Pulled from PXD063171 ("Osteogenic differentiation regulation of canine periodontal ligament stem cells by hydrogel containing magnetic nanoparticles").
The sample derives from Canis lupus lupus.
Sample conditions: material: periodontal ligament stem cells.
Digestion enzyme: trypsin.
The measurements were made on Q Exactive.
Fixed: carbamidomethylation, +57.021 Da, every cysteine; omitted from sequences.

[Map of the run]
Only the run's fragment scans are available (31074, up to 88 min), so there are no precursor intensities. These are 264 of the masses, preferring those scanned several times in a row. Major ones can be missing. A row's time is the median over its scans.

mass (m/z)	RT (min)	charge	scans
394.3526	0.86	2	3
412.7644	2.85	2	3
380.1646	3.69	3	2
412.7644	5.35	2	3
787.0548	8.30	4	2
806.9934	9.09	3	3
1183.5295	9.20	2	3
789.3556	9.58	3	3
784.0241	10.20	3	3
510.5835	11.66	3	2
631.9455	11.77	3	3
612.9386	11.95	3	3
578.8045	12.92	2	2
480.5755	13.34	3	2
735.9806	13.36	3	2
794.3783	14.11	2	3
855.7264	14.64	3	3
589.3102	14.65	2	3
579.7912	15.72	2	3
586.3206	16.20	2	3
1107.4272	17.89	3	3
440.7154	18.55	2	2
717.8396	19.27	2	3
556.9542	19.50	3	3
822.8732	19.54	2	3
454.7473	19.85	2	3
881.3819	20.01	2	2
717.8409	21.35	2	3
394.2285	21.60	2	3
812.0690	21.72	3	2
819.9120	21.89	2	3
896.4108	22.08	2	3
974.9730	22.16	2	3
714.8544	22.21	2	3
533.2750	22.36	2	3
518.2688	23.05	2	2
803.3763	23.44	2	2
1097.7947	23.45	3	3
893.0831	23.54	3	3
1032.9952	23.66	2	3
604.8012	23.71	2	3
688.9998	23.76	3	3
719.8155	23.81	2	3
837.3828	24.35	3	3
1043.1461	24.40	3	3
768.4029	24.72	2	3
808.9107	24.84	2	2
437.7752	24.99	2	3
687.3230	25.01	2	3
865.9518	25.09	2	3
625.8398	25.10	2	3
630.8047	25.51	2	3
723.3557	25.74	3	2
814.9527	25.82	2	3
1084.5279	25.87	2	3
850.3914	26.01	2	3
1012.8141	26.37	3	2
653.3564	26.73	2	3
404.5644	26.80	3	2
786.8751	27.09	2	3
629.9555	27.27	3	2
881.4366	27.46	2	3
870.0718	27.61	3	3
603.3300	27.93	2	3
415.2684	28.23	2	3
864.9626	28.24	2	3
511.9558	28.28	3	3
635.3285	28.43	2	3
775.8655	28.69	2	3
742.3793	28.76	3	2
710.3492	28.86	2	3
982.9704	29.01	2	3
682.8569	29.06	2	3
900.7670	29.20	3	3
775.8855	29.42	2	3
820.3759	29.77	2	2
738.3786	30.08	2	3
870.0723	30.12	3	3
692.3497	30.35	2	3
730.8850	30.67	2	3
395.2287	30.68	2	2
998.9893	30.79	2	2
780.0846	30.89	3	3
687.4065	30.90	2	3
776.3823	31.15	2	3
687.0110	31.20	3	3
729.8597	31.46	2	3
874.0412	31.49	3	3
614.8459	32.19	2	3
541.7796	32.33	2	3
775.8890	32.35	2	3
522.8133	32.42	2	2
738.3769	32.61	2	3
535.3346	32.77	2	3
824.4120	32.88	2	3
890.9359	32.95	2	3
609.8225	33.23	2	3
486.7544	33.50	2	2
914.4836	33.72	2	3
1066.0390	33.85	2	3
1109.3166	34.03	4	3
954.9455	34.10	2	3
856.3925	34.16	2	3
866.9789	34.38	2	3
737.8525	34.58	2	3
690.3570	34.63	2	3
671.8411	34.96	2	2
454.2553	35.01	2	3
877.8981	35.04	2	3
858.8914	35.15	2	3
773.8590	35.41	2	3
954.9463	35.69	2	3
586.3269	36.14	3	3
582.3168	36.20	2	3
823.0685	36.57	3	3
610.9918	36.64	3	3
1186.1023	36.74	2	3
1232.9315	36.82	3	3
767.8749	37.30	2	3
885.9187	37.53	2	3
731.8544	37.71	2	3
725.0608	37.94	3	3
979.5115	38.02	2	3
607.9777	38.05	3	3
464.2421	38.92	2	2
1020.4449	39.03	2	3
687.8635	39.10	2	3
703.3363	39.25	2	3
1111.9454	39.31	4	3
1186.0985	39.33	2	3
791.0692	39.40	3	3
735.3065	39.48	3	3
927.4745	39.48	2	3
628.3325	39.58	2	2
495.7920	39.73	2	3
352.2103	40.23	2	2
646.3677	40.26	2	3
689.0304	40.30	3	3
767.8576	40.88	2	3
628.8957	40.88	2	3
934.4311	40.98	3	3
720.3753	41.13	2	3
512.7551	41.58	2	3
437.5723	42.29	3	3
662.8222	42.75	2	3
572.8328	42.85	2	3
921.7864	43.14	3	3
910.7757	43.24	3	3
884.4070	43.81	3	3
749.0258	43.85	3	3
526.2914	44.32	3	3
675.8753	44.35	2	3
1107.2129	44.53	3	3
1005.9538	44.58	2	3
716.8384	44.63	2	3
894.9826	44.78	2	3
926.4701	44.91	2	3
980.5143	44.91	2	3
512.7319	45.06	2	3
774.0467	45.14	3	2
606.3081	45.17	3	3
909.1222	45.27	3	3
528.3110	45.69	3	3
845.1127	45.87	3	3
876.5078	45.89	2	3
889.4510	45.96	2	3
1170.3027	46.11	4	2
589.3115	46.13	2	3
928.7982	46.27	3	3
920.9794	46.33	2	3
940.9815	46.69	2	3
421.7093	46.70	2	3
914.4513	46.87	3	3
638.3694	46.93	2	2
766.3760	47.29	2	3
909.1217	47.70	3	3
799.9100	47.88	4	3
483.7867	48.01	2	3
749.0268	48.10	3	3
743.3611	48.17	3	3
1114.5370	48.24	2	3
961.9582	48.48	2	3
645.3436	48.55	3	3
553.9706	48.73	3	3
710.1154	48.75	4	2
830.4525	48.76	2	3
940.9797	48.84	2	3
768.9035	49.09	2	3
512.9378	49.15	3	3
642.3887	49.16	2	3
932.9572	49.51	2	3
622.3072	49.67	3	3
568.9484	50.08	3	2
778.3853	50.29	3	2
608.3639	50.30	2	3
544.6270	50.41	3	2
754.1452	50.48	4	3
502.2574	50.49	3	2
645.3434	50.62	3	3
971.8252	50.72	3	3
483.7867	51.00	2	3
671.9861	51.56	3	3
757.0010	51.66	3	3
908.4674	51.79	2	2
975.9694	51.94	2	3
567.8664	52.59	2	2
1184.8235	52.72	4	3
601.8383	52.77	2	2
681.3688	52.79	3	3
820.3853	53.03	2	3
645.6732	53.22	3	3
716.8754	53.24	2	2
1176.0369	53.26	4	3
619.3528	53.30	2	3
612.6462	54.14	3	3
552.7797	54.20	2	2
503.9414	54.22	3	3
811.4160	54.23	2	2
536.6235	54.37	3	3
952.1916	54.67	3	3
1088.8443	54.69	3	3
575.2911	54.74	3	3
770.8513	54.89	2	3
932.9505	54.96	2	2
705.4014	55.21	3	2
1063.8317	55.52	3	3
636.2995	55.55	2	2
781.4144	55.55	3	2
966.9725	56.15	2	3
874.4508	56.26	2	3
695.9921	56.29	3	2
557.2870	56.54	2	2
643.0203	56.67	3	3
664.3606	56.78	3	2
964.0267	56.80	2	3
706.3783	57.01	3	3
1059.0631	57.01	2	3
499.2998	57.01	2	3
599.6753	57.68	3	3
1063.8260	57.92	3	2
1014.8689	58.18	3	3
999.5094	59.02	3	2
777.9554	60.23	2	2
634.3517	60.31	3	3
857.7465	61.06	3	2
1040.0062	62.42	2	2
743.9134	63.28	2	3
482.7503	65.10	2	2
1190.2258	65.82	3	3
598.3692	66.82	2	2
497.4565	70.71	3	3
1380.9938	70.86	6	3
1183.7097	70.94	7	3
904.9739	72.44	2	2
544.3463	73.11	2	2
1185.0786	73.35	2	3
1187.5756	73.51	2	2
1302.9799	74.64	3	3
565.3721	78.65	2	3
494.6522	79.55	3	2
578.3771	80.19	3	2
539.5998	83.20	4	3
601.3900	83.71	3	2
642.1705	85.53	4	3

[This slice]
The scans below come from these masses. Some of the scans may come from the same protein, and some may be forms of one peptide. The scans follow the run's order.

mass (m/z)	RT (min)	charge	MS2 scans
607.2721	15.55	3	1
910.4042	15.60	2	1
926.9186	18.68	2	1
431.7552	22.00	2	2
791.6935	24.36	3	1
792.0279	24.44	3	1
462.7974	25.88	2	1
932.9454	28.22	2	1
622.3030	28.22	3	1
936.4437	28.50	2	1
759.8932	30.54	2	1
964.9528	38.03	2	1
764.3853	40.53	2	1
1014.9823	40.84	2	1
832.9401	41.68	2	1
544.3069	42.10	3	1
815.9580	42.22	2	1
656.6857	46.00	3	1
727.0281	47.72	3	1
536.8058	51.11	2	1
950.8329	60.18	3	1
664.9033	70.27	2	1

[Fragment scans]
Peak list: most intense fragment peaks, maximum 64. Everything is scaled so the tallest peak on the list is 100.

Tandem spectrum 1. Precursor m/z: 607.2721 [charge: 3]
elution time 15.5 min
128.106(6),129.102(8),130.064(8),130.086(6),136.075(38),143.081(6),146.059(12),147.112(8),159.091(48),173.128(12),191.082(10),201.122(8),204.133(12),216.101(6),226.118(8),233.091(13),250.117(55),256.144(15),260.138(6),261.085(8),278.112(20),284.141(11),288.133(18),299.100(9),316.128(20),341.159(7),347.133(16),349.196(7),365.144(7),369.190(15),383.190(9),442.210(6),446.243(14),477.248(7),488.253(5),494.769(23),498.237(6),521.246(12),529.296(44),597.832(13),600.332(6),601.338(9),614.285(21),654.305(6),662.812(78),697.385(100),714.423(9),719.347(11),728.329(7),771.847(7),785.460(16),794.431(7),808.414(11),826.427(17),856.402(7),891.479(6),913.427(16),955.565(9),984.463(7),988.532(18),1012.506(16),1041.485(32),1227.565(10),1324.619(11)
Interpreted peaks: 662.812 (y12++), 250.117 (a2+), 159.091 (imm(W)), 136.075 (imm(Y)), 1041.485 (y10+), 614.285 (y11++), 278.112 (b2+), 347.133 (b3-H2O+), 913.427 (y8+), 204.133 (y2+), 521.246 (y10++), 719.347 (y6+), 1324.619 (y12+), 1227.565 (y11+), 261.085 (b2-NH3+), 147.112 (y1+), 129.102 (y1-H2O+), 984.463 (y9+), 728.329 (y13++), 856.402 (y7+), 477.248 (y4+), 365.144 (b3+), 771.847 (y14++), 341.159 (int(PWG)), 130.086 (y1-NH3+)
Likeliest peptide: NYSMPWGAGHNQCLGK
Certainty: 0.99

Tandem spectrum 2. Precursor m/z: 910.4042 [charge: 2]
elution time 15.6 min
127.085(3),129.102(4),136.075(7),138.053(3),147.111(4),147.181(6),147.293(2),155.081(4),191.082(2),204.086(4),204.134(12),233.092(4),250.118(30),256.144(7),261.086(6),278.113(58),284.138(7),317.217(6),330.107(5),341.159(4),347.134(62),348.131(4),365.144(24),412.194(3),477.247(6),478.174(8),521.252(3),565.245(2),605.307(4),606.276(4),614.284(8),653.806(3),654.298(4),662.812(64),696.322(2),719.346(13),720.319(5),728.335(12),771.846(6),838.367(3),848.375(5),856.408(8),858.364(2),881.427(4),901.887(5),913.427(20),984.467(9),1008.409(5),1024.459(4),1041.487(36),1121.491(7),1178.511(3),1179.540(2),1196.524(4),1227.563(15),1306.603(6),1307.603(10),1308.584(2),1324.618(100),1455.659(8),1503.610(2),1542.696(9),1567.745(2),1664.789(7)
The same neutral mass as scan 1, at another charge and at about the same time. Shared peaks include scan 1's y10+, y10++, y11+, y11++, y12+, y12++, y13++ and y14++.
Interpreted peaks: 1324.618 (y12+), 662.812 (y12++), 347.134 (b3-H2O+), 278.113 (b2+), 1041.487 (y10+), 250.118 (a2+), 365.144 (b3+), 913.427 (y8+), 1227.563 (y11+), 719.346 (y6+), 204.134 (y2+), 728.335 (y13++), 1307.603 (y12-NH3+), 1542.696 (y14+), 984.467 (y9+), 478.174 (b4-H2O+), 614.284 (y11++), 856.408 (y7+), 1455.659 (y13+), 256.144 (int(PW-CO)), 136.075 (imm(Y)), 284.138 (int(PW)), 261.086 (b2-NH3+), 771.846 (y14++), 317.217 (y3+), 477.247 (y4+), 901.887 (parent-NH3++), 1024.459 (y10-NH3+), 606.276 (int(PWGAGH)), 129.102 (y1-H2O+), 605.307 (y5+), 341.159 (int(PWG)), 147.111 (y1+), 654.298 (y12-NH3++), 521.252 (y10++), 412.194 (int(PWGA))
Likeliest peptide: NYSMPWGAGHNQCLGK
Certainty: 0.99

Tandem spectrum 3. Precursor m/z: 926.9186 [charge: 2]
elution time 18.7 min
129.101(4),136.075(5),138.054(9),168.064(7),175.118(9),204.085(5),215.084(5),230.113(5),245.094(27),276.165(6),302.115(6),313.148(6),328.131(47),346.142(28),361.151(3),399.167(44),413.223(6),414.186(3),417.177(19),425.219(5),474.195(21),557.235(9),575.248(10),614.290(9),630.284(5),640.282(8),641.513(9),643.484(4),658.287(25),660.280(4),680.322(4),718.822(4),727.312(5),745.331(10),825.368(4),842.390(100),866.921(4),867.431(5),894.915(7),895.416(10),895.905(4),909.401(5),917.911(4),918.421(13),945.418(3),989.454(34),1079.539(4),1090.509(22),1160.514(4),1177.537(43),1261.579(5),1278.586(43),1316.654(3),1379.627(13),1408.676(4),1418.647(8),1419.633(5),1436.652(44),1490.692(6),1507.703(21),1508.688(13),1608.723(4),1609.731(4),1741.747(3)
Interpreted peaks: 842.390 (y7+), 328.131 (b3-H2O+), 399.167 (b4-H2O+), 1436.652 (y13+), 1177.537 (y10+), 1278.586 (y11+), 989.454 (y8+), 346.142 (b3+), 245.094 (b2+), 658.287 (b7-H2O+), 1090.509 (y9+), 474.195 (b5+), 1507.703 (y14+), 417.177 (b4+), 1379.627 (y12+), 575.248 (b6+), 745.331 (y6+), 614.290 (y5+), 557.235 (b6-H2O+), 175.118 (y1+), 1418.647 (y13-H2O+), 276.165 (y2+), 413.223 (y3+), 230.113 (int(TAG)), 1419.633 (y13-NH3+), 718.822 (y13++), 917.911 (parent-H2O++), 825.368 (y7-NH3+), 1609.731 (y15+ iso1), 1160.514 (y10-NH3+), 1608.723 (y15+), 361.151 (int(MTAG))
Likeliest peptide: (+42.01)-AMTAGTTSTFPMSNHTR
Certainty: 0.99

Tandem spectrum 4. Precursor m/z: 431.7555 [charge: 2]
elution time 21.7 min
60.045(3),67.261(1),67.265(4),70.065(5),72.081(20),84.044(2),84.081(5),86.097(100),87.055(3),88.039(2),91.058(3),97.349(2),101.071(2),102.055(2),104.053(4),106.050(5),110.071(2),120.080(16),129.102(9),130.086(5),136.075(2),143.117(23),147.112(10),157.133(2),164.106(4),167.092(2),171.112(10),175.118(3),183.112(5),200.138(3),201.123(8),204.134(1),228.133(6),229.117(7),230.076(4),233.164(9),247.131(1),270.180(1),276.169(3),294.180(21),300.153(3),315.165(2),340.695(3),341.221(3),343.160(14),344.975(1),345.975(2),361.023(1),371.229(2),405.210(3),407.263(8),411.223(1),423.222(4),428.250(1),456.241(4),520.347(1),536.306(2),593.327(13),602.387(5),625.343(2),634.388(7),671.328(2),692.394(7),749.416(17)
Interpreted peaks: 86.097 (imm(L/I)), 294.180 (y2+), 749.416 (y6+), 120.080 (imm(F)), 343.160 (b3+), 147.112 (y1+), 129.102 (y1-H2O+), 201.123 (a2+), 407.263 (y3+), 229.117 (b2+), 634.388 (y5+), 228.133 (int(NI)), 84.081 (imm(K-NH3)), 130.086 (y1-NH3+), 230.076 (int(DN)), 456.241 (b4+), 200.138 (int(NI-CO)), 87.055 (imm(N)), 276.169 (y2-H2O+), 315.165 (a3+), 88.039 (imm(D)), 428.250 (a4+), 520.347 (y4+)
Likeliest peptide: LDNILFK
Certainty: 0.99

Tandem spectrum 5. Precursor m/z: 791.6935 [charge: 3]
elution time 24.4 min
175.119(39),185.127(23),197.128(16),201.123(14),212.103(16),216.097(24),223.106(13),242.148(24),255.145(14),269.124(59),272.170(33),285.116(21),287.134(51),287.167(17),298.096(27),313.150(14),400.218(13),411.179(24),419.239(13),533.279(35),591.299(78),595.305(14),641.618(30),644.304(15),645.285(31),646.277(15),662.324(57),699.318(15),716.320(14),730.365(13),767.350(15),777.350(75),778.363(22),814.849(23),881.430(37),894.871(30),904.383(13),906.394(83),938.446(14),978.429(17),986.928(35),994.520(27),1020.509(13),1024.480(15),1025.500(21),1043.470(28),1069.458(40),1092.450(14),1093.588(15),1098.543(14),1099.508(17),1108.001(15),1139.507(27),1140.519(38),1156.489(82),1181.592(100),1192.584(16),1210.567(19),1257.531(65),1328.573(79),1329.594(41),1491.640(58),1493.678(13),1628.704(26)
Interpreted peaks: 906.394 (y7+), 1156.489 (y9+), 1328.573 (y11+), 777.350 (y6+), 1257.531 (y10+), 269.124 (b3-H2O+), 1491.640 (y12+), 662.324 (y5+), 287.134 (b3+), 1069.458 (y8+), 175.119 (y1+), 881.430 (b8+), 533.279 (y4+), 986.928 (y16++), 272.170 (y2+), 894.871 (y14++), 1043.470 (y17++), 298.096 (int(CH)), 1628.704 (y13+), 242.148 (int(QL)), 411.179 (int(LCH)), 185.127 (int(LA)), 814.849 (y13++), 255.145 (y2-NH3+), 419.239 (y3+), 400.218 (b4+)
Likeliest peptide: GTQLALCHYATSYEDENFPR as its M+1 isotope
Certainty: 0.99

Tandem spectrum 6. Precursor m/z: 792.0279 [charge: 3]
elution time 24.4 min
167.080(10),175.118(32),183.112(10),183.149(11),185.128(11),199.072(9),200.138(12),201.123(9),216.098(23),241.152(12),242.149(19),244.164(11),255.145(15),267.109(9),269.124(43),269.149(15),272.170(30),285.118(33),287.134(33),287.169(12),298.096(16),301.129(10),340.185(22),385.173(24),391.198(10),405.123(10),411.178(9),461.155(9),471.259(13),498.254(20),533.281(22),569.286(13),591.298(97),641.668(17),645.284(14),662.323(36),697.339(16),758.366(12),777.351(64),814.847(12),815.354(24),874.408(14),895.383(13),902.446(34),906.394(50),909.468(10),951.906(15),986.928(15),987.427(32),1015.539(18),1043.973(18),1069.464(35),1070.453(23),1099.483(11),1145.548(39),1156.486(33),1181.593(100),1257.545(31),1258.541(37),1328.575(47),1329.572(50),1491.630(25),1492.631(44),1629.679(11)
Interpreted peaks: 777.351 (y6+), 906.394 (y7+), 1329.572 (y11+ iso1), 1328.575 (y11+), 1492.631 (y12+ iso1), 269.124 (b3-H2O+), 1258.541 (y10+ iso1), 662.323 (y5+), 1069.464 (y8+), 287.134 (b3+), 1156.486 (y9+), 987.427 (y16++ iso1), 175.118 (y1+), 1257.545 (y10+), 272.170 (y2+), 1491.630 (y12+), 815.354 (y13++ iso1), 533.281 (y4+), 255.145 (y2-NH3+), 986.928 (y16++), 471.259 (b5+), 814.847 (y13++), 1099.483 (b19++), 411.178 (int(LCH))
Likeliest peptide: GTQLALCHYATSYEDENFPR as its M+2 isotope
Certainty: 0.99

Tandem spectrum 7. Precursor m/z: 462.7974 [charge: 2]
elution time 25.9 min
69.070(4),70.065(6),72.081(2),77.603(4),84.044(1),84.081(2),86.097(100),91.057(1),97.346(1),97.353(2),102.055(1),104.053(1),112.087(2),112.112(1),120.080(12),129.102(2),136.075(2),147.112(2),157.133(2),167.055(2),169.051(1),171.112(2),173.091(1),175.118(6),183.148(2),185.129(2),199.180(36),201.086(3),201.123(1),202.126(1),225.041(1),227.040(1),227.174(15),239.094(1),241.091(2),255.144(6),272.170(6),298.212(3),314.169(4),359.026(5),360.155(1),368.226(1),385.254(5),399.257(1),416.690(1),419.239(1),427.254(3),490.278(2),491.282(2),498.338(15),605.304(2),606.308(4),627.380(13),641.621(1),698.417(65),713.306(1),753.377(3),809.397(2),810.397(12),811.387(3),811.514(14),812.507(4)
Interpreted peaks: 86.097 (imm(L/I)), 698.417 (y6+), 199.180 (a2+), 227.174 (b2+), 498.338 (y4+), 627.380 (y5+), 255.144 (y2-NH3+), 272.170 (y2+), 70.065 (imm(P)), 175.118 (y1+), 385.254 (y3+), 314.169 (int(LAE)), 427.254 (b4+), 298.212 (b3+), 201.086 (int(AE)), 185.129 (int(LA)), 157.133 (int(LA-CO)), 112.087 (imm(R-NH3)), 173.091 (int(AE-CO)), 84.044 (imm(E-H2O)), 399.257 (a4+), 102.055 (imm(E)), 368.226 (y3-NH3+)
Likeliest peptide: ILAELLPR
Certainty: 0.99
Probable co-eluting peptide: IGFDAIMR (2+), giving 171.112 (b2+), 419.239 (y3+), 490.278 (y4+), 605.304 (y5+), 809.397 (y7+)

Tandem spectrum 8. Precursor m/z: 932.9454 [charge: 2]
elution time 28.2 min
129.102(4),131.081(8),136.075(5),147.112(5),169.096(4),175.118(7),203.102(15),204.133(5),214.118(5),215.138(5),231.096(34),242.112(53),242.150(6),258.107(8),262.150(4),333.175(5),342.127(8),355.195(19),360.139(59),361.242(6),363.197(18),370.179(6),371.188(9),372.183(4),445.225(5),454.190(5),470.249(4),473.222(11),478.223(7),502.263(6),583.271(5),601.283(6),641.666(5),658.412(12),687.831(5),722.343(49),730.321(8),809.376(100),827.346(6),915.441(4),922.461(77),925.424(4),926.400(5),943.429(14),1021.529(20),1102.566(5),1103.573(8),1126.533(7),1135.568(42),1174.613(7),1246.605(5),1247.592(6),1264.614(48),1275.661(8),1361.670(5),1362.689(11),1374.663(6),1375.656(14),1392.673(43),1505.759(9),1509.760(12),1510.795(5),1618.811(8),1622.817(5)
Interpreted peaks: 809.376 (y7+), 922.461 (y8+), 360.139 (b3+), 722.343 (y6+), 1264.614 (y11+), 1392.673 (y12+), 1135.568 (y10+), 231.096 (b2+), 1021.529 (y9+), 363.197 (y3+), 203.102 (a2+), 943.429 (b8+), 473.222 (b4+), 1505.759 (y13+), 371.188 (int(EIQ)), 342.127 (b3-H2O+), 258.107 (int(QE)), 730.321 (b6+), 478.223 (y4+), 175.118 (y1+), 1247.592 (y11-NH3+), 242.150 (int(IQ)), 502.263 (y9-H2O++), 827.346 (b7-NH3+), 601.283 (b5+), 1374.663 (y12-H2O+), 926.400 (b8-NH3+), 687.831 (y12-H2O++), 1246.605 (y11-H2O+), 583.271 (b5-H2O+), 214.118 (int(NV)), 445.225 (a4+), 925.424 (b8-H2O+), 915.441 (a8+), 262.150 (y2+)
Likeliest peptide: TEEIQENVISPFDTSR
Certainty: 0.90

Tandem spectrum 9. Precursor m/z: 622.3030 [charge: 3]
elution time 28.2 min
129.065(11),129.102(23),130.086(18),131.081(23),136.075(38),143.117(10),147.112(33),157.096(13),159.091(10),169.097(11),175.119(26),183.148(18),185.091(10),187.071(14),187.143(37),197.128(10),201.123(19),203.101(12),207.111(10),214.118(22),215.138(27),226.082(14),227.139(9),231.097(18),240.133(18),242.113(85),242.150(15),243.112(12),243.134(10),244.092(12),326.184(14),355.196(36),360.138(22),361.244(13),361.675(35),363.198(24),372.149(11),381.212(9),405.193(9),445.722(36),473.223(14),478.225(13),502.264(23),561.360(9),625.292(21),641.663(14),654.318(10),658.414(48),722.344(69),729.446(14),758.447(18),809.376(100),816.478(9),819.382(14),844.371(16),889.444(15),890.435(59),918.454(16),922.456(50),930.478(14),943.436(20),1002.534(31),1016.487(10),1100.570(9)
Same neutral mass as scan 8, in a different charge state and at about the same time. Shared peaks include that scan's b4+, b8+, y1+, y3+, y4+, y6+, y7+ and y8+.
Interpreted peaks: 809.376 (y7+), 722.344 (y6+), 922.456 (y8+), 361.675 (y6++), 175.119 (y1+), 363.198 (y3+), 502.264 (y9-H2O++), 360.138 (b3+), 625.292 (y5+), 943.436 (b8+), 231.097 (b2+), 844.371 (b7+), 473.223 (b4+), 478.225 (y4+), 203.101 (a2+), 372.149 (int(QEN)), 405.193 (y7++)
Likeliest peptide: TEEIQENVISPFDTSR
Certainty: 0.99

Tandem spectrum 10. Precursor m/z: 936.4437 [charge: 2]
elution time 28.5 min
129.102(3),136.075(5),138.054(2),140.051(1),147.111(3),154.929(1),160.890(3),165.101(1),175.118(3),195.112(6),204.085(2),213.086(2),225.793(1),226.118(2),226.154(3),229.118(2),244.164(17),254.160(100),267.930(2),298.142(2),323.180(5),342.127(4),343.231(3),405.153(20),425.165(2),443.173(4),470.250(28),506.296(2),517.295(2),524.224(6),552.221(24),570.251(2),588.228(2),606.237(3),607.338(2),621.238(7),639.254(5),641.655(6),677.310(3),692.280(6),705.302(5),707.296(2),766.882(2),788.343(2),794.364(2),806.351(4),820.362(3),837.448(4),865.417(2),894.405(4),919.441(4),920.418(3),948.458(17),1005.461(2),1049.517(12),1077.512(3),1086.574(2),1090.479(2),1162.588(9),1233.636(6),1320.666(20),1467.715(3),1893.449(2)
Interpreted peaks: no ion series assigned
Likeliest peptide: no peptide assigned

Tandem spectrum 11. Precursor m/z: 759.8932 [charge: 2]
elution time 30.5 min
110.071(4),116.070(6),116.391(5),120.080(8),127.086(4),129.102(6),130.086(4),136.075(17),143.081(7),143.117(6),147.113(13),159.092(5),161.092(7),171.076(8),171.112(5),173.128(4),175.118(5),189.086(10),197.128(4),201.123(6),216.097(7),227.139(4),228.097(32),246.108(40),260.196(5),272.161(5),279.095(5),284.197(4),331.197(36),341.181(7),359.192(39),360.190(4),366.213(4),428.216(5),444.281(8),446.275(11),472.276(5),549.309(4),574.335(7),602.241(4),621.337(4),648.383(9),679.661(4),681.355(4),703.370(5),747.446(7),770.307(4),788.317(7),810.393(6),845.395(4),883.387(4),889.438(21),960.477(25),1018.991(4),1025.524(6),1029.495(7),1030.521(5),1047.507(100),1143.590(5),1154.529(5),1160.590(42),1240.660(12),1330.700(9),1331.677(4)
Interpreted peaks: 1047.507 (y9+), 1160.590 (y10+), 246.108 (b3+), 359.192 (b4+), 331.197 (a4+), 228.097 (b3-H2O+), 960.477 (y8+), 889.438 (y7+), 147.113 (y1+), 446.275 (y3+), 189.086 (b2+), 1330.700 (y12+), 171.076 (b2-H2O+), 444.281 (a5+), 341.181 (b4-H2O+), 1029.495 (y9-H2O+), 161.092 (a2+), 574.335 (y4+), 201.123 (int(IS)), 129.102 (y1-H2O+), 143.117 (int(GL-CO)), 171.112 (int(GL)), 272.161 (int(TGL)), 703.370 (y5+), 159.092 (imm(W)), 472.276 (b5+), 260.196 (y2+), 130.086 (y1-NH3+), 173.128 (int(IS-CO)), 284.197 (int(GLI))
Likeliest peptide: STGLISAEGEQWLK
Certainty: 0.99

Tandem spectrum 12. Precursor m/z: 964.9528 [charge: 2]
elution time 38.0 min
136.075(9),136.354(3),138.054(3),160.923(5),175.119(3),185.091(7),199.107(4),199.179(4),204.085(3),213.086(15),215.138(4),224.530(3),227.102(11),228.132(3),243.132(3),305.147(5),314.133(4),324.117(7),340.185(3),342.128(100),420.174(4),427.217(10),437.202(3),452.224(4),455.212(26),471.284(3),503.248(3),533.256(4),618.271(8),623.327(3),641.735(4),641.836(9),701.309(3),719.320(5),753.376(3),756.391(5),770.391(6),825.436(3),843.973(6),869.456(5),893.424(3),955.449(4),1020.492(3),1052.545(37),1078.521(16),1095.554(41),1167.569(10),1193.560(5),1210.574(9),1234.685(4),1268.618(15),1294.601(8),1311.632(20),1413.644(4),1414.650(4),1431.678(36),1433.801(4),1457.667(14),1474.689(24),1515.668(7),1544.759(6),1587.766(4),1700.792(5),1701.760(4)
Interpreted peaks: 342.128 (b3+), 1095.554 (y8+), 455.212 (b4+), 1474.689 (y11+), 1311.632 (y10+), 1078.521 (y8-NH3+), 213.086 (b2+), 1457.667 (y11-NH3+), 227.102 (int(PE)), 427.217 (a4+), 1210.574 (y9+), 136.075 (imm(Y)), 618.271 (b5+), 1294.601 (y10-NH3+), 324.117 (b3-H2O+), 185.091 (a2+), 770.391 (y5+), 719.320 (b6+), 869.456 (y6+), 1193.560 (y9-NH3+), 314.133 (a3+), 199.107 (int(PE-CO)), 1587.766 (y12+), 452.224 (y3+), 215.138 (int(EI-CO)), 623.327 (y4+), 340.185 (int(PEI)), 701.309 (b6-H2O+), 243.132 (int(EI)), 175.119 (y1+), 437.202 (b4-H2O+), 503.248 (int(PEIY))
Likeliest peptide: DPEIYTDPEVFK(+43.01)YNR
Certainty: 0.90

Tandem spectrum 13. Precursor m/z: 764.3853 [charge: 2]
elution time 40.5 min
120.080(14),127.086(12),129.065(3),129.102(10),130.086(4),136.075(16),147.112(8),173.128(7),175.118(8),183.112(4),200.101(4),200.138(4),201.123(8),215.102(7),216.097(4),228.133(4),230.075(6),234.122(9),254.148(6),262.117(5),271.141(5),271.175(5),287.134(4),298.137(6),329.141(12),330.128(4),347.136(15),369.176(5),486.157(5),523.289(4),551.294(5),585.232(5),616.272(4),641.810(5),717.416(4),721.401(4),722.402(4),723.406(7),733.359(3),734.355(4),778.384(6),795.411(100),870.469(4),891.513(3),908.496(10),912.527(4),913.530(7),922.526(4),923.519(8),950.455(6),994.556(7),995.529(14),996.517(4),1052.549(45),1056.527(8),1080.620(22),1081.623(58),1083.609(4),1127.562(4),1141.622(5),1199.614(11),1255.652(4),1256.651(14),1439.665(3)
Interpreted peaks: 795.411 (y7+), 1052.549 (y10+), 136.075 (imm(Y)), 995.529 (y9+), 120.080 (imm(F)), 329.141 (b3+), 1199.614 (y11+), 908.496 (y8+), 234.122 (int(NF-CO)), 175.118 (y1+), 201.123 (int(SI)), 215.102 (b2+), 173.128 (int(SI-CO)), 778.384 (y7-NH3+), 230.075 (int(DN)), 262.117 (int(NF)), 551.294 (y5+), 183.112 (int(SI-H2O))
Likeliest peptide: VDNFGSIPFGYGVR
Certainty: 0.99

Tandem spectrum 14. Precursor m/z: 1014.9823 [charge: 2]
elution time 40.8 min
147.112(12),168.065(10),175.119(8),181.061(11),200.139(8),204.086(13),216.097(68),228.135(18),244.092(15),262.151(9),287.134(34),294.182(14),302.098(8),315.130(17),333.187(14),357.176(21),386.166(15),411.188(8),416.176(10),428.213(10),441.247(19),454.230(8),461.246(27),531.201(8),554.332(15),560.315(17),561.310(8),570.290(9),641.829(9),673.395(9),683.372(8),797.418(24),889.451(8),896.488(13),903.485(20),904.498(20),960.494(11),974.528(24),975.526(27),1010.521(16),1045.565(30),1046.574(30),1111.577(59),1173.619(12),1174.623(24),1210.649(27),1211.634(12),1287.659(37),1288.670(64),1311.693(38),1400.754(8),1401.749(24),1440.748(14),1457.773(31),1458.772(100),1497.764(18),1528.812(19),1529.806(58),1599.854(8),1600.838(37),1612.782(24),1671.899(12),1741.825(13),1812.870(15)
Interpreted peaks: 216.097 (b2+), 1111.577 (y9+), 1311.693 (y11+), 287.134 (b3+), 1210.649 (y10+), 1612.782 (y14+), 797.418 (y6+), 357.176 (int(NEL)), 441.247 (y3+), 1497.764 (y13+), 1010.521 (y8+), 1812.870 (y16+), 554.332 (y4+), 1440.748 (y12+), 294.182 (y2+), 1741.825 (y15+), 896.488 (y7+), 147.112 (y1+), 416.176 (b4+), 683.372 (y5+), 302.098 (int(EDG)), 531.201 (b5+)
Likeliest peptide: SQAEDGETVTNVNELFFK as its M+1 isotope
Certainty: 0.99

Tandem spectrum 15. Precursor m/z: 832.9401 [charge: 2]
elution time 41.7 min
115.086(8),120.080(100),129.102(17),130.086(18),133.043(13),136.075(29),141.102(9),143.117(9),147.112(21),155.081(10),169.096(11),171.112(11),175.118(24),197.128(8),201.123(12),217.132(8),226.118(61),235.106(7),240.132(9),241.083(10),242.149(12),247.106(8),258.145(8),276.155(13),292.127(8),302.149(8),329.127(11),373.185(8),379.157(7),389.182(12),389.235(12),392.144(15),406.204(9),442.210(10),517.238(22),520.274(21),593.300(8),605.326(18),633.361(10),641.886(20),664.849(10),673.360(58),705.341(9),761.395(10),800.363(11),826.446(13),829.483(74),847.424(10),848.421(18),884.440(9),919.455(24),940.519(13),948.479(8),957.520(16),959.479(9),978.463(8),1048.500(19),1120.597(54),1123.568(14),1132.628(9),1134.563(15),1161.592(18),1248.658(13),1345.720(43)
Interpreted peaks: 120.080 (imm(F)), 829.483 (y7+), 226.118 (int(PQ)), 673.360 (y11++), 1120.597 (y9+), 1345.720 (y11+), 136.075 (imm(Y)), 517.238 (int(PQYQ)), 147.112 (y1+), 520.274 (y4+), 130.086 (y1-NH3+), 129.102 (y1-H2O+), 1248.658 (y10+), 276.155 (y2+), 940.519 (y8-NH3+), 389.235 (y3+), 389.182 (int(PQY)), 664.849 (y11-NH3++), 155.081 (b2-H2O+), 633.361 (y5+), 197.128 (int(PV)), 292.127 (int(QY)), 258.145 (y2-H2O+), 373.185 (int(FPQ)), 302.149 (b3-H2O+)
Likeliest peptide: ATFPQYQPVIMLEK
Certainty: 0.99

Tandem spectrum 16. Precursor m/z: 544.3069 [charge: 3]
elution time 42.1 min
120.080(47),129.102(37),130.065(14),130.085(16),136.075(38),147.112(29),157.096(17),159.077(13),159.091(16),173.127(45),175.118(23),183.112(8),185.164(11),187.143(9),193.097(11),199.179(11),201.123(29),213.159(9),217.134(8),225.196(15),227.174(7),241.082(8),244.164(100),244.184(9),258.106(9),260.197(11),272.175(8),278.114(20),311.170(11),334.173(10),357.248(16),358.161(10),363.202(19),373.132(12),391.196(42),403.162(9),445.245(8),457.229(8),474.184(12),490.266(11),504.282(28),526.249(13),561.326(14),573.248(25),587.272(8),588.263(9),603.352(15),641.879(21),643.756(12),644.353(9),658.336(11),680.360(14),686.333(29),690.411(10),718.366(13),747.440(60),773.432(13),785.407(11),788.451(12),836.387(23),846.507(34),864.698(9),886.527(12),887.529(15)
Interpreted peaks: 244.164 (y2+), 747.440 (y7+), 173.127 (a2+), 391.196 (int(GGYL)), 136.075 (imm(Y)), 129.102 (y1-H2O+), 846.507 (y8+), 201.123 (b2+), 686.333 (b6+), 147.112 (y1+), 573.248 (b5+), 278.114 (int(GGY)), 130.085 (y1-NH3+), 357.248 (y3+), 474.184 (int(TQED)), 373.132 (int(QED)), 785.407 (b7+), 658.336 (a6+), 311.170 (b3-H2O+), 690.411 (y6+), 358.161 (int(EDL)), 334.173 (int(GYL)), 457.229 (int(EDLV)), 183.112 (b2-H2O+)
Likeliest peptide: VTQEDLVVGGYLIPK
Certainty: 0.99

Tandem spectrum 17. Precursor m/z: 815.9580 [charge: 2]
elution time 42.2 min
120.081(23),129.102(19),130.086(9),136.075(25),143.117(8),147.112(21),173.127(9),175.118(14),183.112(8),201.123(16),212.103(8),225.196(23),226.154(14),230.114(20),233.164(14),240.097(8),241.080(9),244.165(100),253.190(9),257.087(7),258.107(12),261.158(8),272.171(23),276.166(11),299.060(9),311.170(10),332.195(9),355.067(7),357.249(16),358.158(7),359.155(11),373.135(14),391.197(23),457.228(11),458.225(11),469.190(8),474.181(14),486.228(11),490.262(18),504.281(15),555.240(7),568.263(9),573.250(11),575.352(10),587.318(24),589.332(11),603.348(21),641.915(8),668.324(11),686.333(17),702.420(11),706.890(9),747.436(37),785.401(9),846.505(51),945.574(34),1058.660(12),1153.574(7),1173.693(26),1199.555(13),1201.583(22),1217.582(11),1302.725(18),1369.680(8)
Same neutral mass as scan 16, in a different charge state and at about the same time. The peaks in common include that scan's b5+, b6+, b7+, y1+, y2+, y3+, y7+ and y8+.
Interpreted peaks: 244.165 (y2+), 846.505 (y8+), 747.436 (y7+), 945.574 (y9+), 1173.693 (y11+), 136.075 (imm(Y)), 391.197 (int(GGYL)), 147.112 (y1+), 230.114 (int(TQ)), 129.102 (y1-H2O+), 1302.725 (y12+), 686.333 (b6+), 357.249 (y3+), 201.123 (b2+), 373.135 (int(QED)), 226.154 (y2-H2O+), 474.181 (int(TQED)), 1058.660 (y10+), 258.107 (int(QE)), 458.225 (b4+), 457.228 (int(EDLV)), 573.250 (b5+), 359.155 (int(TQE)), 668.324 (b6-H2O+), 311.170 (b3-H2O+), 173.127 (a2+), 706.890 (y13-H2O++), 785.401 (b7+), 130.086 (y1-NH3+), 212.103 (int(TQ-H2O)), 183.112 (b2-H2O+), 240.097 (int(QE-H2O)), 358.158 (int(EDL)), 555.240 (b5-H2O+)
Likeliest peptide: VTQEDLVVGGYLIPK
Certainty: 0.99

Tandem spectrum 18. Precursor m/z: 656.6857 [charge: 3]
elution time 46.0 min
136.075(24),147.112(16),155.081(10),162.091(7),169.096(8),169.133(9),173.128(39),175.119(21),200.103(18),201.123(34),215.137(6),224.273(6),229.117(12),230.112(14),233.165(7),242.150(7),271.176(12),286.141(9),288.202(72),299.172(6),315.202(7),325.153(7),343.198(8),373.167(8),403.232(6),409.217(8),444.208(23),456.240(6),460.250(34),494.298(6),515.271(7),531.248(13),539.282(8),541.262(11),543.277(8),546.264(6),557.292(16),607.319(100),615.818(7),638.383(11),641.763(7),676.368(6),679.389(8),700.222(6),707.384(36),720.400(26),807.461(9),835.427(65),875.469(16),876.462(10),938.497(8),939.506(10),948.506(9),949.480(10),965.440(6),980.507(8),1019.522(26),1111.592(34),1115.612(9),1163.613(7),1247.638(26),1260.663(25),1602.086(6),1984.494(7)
Interpreted peaks: 607.319 (y5+), 288.202 (y2+), 835.427 (y7+), 707.384 (b8+), 201.123 (int(LD-CO)), 460.250 (y4+), 720.400 (y6+), 1247.638 (b14+), 1019.522 (b12+), 1260.663 (y12+), 175.119 (y1+), 200.103 (b3+), 875.469 (b10+), 271.176 (y2-NH3+), 229.117 (int(LD)), 541.262 (int(PASGLD)), 939.506 (y19-H2O++), 948.506 (y8+), 286.141 (int(GLD)), 679.389 (a8+), 409.217 (y7-H2O++), 169.096 (int(PA)), 1163.613 (y11+), 299.172 (b4+), 403.232 (y3+)
Likeliest peptide: AGAVGTHLPASGLDIFGDLR as its M+1 isotope
Certainty: 0.99

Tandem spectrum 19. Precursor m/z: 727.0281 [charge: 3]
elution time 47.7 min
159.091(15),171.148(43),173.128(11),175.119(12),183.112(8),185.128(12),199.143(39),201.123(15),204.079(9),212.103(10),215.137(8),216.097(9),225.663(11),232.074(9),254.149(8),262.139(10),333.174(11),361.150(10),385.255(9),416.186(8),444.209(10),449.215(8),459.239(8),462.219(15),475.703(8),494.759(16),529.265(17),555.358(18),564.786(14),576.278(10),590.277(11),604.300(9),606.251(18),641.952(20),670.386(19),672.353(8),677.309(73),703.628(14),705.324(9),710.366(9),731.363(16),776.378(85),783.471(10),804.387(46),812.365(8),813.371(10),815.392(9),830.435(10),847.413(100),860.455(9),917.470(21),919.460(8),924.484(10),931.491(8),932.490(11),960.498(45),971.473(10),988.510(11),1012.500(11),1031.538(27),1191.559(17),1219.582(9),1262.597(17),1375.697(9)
Interpreted peaks: 847.413 (y8+), 776.378 (y7+), 677.309 (y6+), 804.387 (b9+), 960.498 (y9+), 171.148 (a2+), 199.143 (b2+), 1031.538 (y10+), 917.470 (b10+), 1262.597 (y12+), 1191.559 (y11+), 462.219 (y4+), 185.128 (int(IA)), 988.510 (b11+), 590.277 (y5+), 333.174 (y3+), 444.209 (y4-H2O+), 262.139 (y2+), 1219.582 (b13+), 1375.697 (y13+), 604.300 (b7+), 232.074 (int(AC)), 216.097 (int(SQ)), 204.079 (int(AC-CO)), 815.392 (y16-NH3++)
Likeliest peptide: VVYGGGAAEIACALAVSQEADK
Certainty: 0.99

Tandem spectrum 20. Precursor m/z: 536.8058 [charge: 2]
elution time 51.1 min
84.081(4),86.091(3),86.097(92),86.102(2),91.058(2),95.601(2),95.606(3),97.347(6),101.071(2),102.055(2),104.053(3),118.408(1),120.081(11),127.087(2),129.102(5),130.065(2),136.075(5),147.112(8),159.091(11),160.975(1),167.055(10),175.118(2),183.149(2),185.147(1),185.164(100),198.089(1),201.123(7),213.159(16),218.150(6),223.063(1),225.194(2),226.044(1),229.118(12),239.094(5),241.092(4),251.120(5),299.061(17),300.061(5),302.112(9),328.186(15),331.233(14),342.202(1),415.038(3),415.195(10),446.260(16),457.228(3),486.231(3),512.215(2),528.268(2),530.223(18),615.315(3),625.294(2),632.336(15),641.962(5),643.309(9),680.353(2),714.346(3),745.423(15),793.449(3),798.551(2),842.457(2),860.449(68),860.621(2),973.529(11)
Interpreted peaks: 185.164 (a2+), 86.097 (imm(L/I)), 860.449 (y7+), 530.223 (int(DLWD)), 213.159 (b2+), 446.260 (y4+), 745.423 (y6+), 632.336 (y5+), 328.186 (b3+), 331.233 (y3+), 229.118 (int(ID)), 973.529 (y8+), 159.091 (imm(W)), 415.195 (int(DLW)), 302.112 (int(WD)), 147.112 (y1+), 201.123 (y2-NH3+), 218.150 (y2+), 129.102 (y1-H2O+), 84.081 (imm(K-NH3)), 486.231 (int(WDLA)), 615.315 (y5-NH3+), 342.202 (int(IDL))
Likeliest peptide: VIDLWDLAK
Certainty: 0.99

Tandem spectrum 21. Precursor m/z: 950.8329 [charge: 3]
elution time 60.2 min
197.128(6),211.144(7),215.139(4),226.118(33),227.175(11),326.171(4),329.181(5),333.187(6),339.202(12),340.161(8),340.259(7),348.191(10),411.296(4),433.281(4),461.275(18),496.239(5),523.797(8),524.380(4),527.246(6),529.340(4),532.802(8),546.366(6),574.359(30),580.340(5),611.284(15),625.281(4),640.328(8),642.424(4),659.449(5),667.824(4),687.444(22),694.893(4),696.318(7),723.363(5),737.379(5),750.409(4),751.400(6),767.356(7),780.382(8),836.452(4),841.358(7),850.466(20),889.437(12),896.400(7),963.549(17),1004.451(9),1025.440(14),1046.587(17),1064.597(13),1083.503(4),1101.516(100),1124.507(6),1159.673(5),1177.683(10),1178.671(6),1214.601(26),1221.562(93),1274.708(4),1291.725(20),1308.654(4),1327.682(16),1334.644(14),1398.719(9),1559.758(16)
Interpreted peaks: 1221.562 (y11+), 226.118 (int(PQ)), 850.466 (b8+), 1291.725 (b12+), 963.549 (b9+), 1046.587 (b10-H2O+), 1559.758 (y14+), 611.284 (y11++), 1025.440 (y9+), 1334.644 (y12+), 1064.597 (b10+), 339.202 (int(PQL)), 1177.683 (b11+), 640.328 (int(PDSQVI)), 780.382 (y14++), 340.161 (int(NPQ)), 767.356 (y7+), 696.318 (y6+), 211.144 (b2+), 896.400 (y8+), 527.246 (int(PDSQV)), 751.400 (b7+), 197.128 (int(PV)), 1124.507 (y10+), 1159.673 (b11-H2O+), 329.181 (int(TIN)), 496.239 (y4+), 625.281 (y5+), 1274.708 (b12-NH3+), 667.824 (y12++), 326.171 (int(IPD)), 215.139 (int(IT))
Likeliest peptide: LPIPDSQVITINPQLPVEEAAEDYAK
Certainty: 0.99
Probable co-eluting peptide: LLIYAILPDGEVVGDSAR (2+), giving 227.175 (b2+), 333.187 (y3+), 340.259 (b3+), 574.359 (b5+), 687.444 (b6+), 889.437 (y9+), 1101.516 (y11+), 1214.601 (y12+), 1327.682 (y13+), 1398.719 (y14+)

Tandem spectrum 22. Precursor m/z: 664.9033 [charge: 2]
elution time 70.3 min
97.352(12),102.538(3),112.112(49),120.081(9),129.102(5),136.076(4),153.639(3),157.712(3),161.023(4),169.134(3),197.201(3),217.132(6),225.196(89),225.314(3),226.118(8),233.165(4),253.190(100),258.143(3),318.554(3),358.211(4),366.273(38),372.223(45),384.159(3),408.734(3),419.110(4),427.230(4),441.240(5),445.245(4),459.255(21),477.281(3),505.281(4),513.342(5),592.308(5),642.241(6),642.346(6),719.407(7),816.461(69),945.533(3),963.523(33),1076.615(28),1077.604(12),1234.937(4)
Interpreted peaks: 253.190 (b2+), 225.196 (a2+), 816.461 (y7+), 112.112 (a1+), 372.223 (y3+), 366.273 (b3+), 963.523 (y8+), 1076.615 (y9+), 459.255 (y4+), 120.081 (imm(F)), 226.118 (int(PQ)), 719.407 (y6+), 129.102 (y1-H2O+), 441.240 (y4-H2O+), 513.342 (b4+), 445.245 (int(PFLS)), 505.281 (int(LFPF)), 358.211 (int(LFP)), 408.734 (y7++), 258.143 (y2-NH3+)
Likeliest peptide: (+26.02)-LLLFPFLSPQK
Certainty: 0.90

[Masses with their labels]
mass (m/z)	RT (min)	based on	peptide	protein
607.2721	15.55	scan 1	NYSMPWGAGHNQCLGK	PTGIS
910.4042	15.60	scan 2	NYSMPWGAGHNQCLGK	PTGIS
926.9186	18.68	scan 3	(+42.01)-AMTAGTTSTFPMSNHTR	STK38L
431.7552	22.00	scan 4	LDNILFK	DIAPH2
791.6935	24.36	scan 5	GTQLALCHYATSYEDENFPR as its M+1 isotope	Cytochrome P450 family 27 subfamily C member 1 (A0A8C0Q1R7)
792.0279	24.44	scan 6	GTQLALCHYATSYEDENFPR as its M+2 isotope	Cytochrome P450 family 27 subfamily C member 1 (A0A8C0Q1R7)
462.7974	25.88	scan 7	ILAELLPR	ALDH3A2
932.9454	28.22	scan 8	TEEIQENVISPFDTSR	LDL receptor related protein associated protein 1 (A0A8C0RWX1)
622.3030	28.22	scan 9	TEEIQENVISPFDTSR	LDL receptor related protein associated protein 1 (A0A8C0RWX1)
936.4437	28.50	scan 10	not assigned	-
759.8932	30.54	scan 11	STGLISAEGEQWLK	Cytochrome P450 family 27 subfamily C member 1 (A0A8C0Q1R7)
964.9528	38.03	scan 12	DPEIYTDPEVFK(+43.01)YNR	PTGIS
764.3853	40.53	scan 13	VDNFGSIPFGYGVR	Cytochrome P450 family 27 subfamily C member 1 (A0A8C0Q1R7)
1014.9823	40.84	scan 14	SQAEDGETVTNVNELFFK as its M+1 isotope	Cytochrome P450 family 27 subfamily C member 1 (A0A8C0Q1R7)
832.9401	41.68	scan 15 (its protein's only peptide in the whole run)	ATFPQYQPVIMLEK	CEMIP2 (rests on one peptide)
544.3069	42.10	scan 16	VTQEDLVVGGYLIPK	Cytochrome P450 family 27 subfamily C member 1 (A0A8C0Q1R7)
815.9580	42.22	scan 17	VTQEDLVVGGYLIPK	Cytochrome P450 family 27 subfamily C member 1 (A0A8C0Q1R7)
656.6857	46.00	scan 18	AGAVGTHLPASGLDIFGDLR as its M+1 isotope	SEC11C
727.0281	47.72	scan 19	VVYGGGAAEIACALAVSQEADK	CCT5
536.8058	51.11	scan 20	VIDLWDLAK	LDL receptor related protein associated protein 1 (A0A8C0RWX1)
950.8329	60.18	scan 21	LPIPDSQVITINPQLPVEEAAEDYAK	PGLS
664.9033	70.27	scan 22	(+26.02)-LLLFPFLSPQK	PTGIS

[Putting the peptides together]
- Scans 1, 2, 12 and 22: 3 peptides of Prostacyclin synthase (PTGIS, A0A8I3PJM8). These scans cover residues 383-408 and 429-444 of its 578 residues.
- Scans 5, 6, 11, 13, 14, 16 and 17: 5 peptides of Cytochrome P450 family 27 subfamily C member 1 (A0A8C0Q1R7). These scans cover residues 236-249, 287-304, 500-534 and 552-565 of its 621 residues.
- Scans 8, 9 and 20: 2 peptides of LDL receptor related protein associated protein 1 (A0A8C0RWX1). These scans cover residues 238-253 and 299-307 of its 426 residues.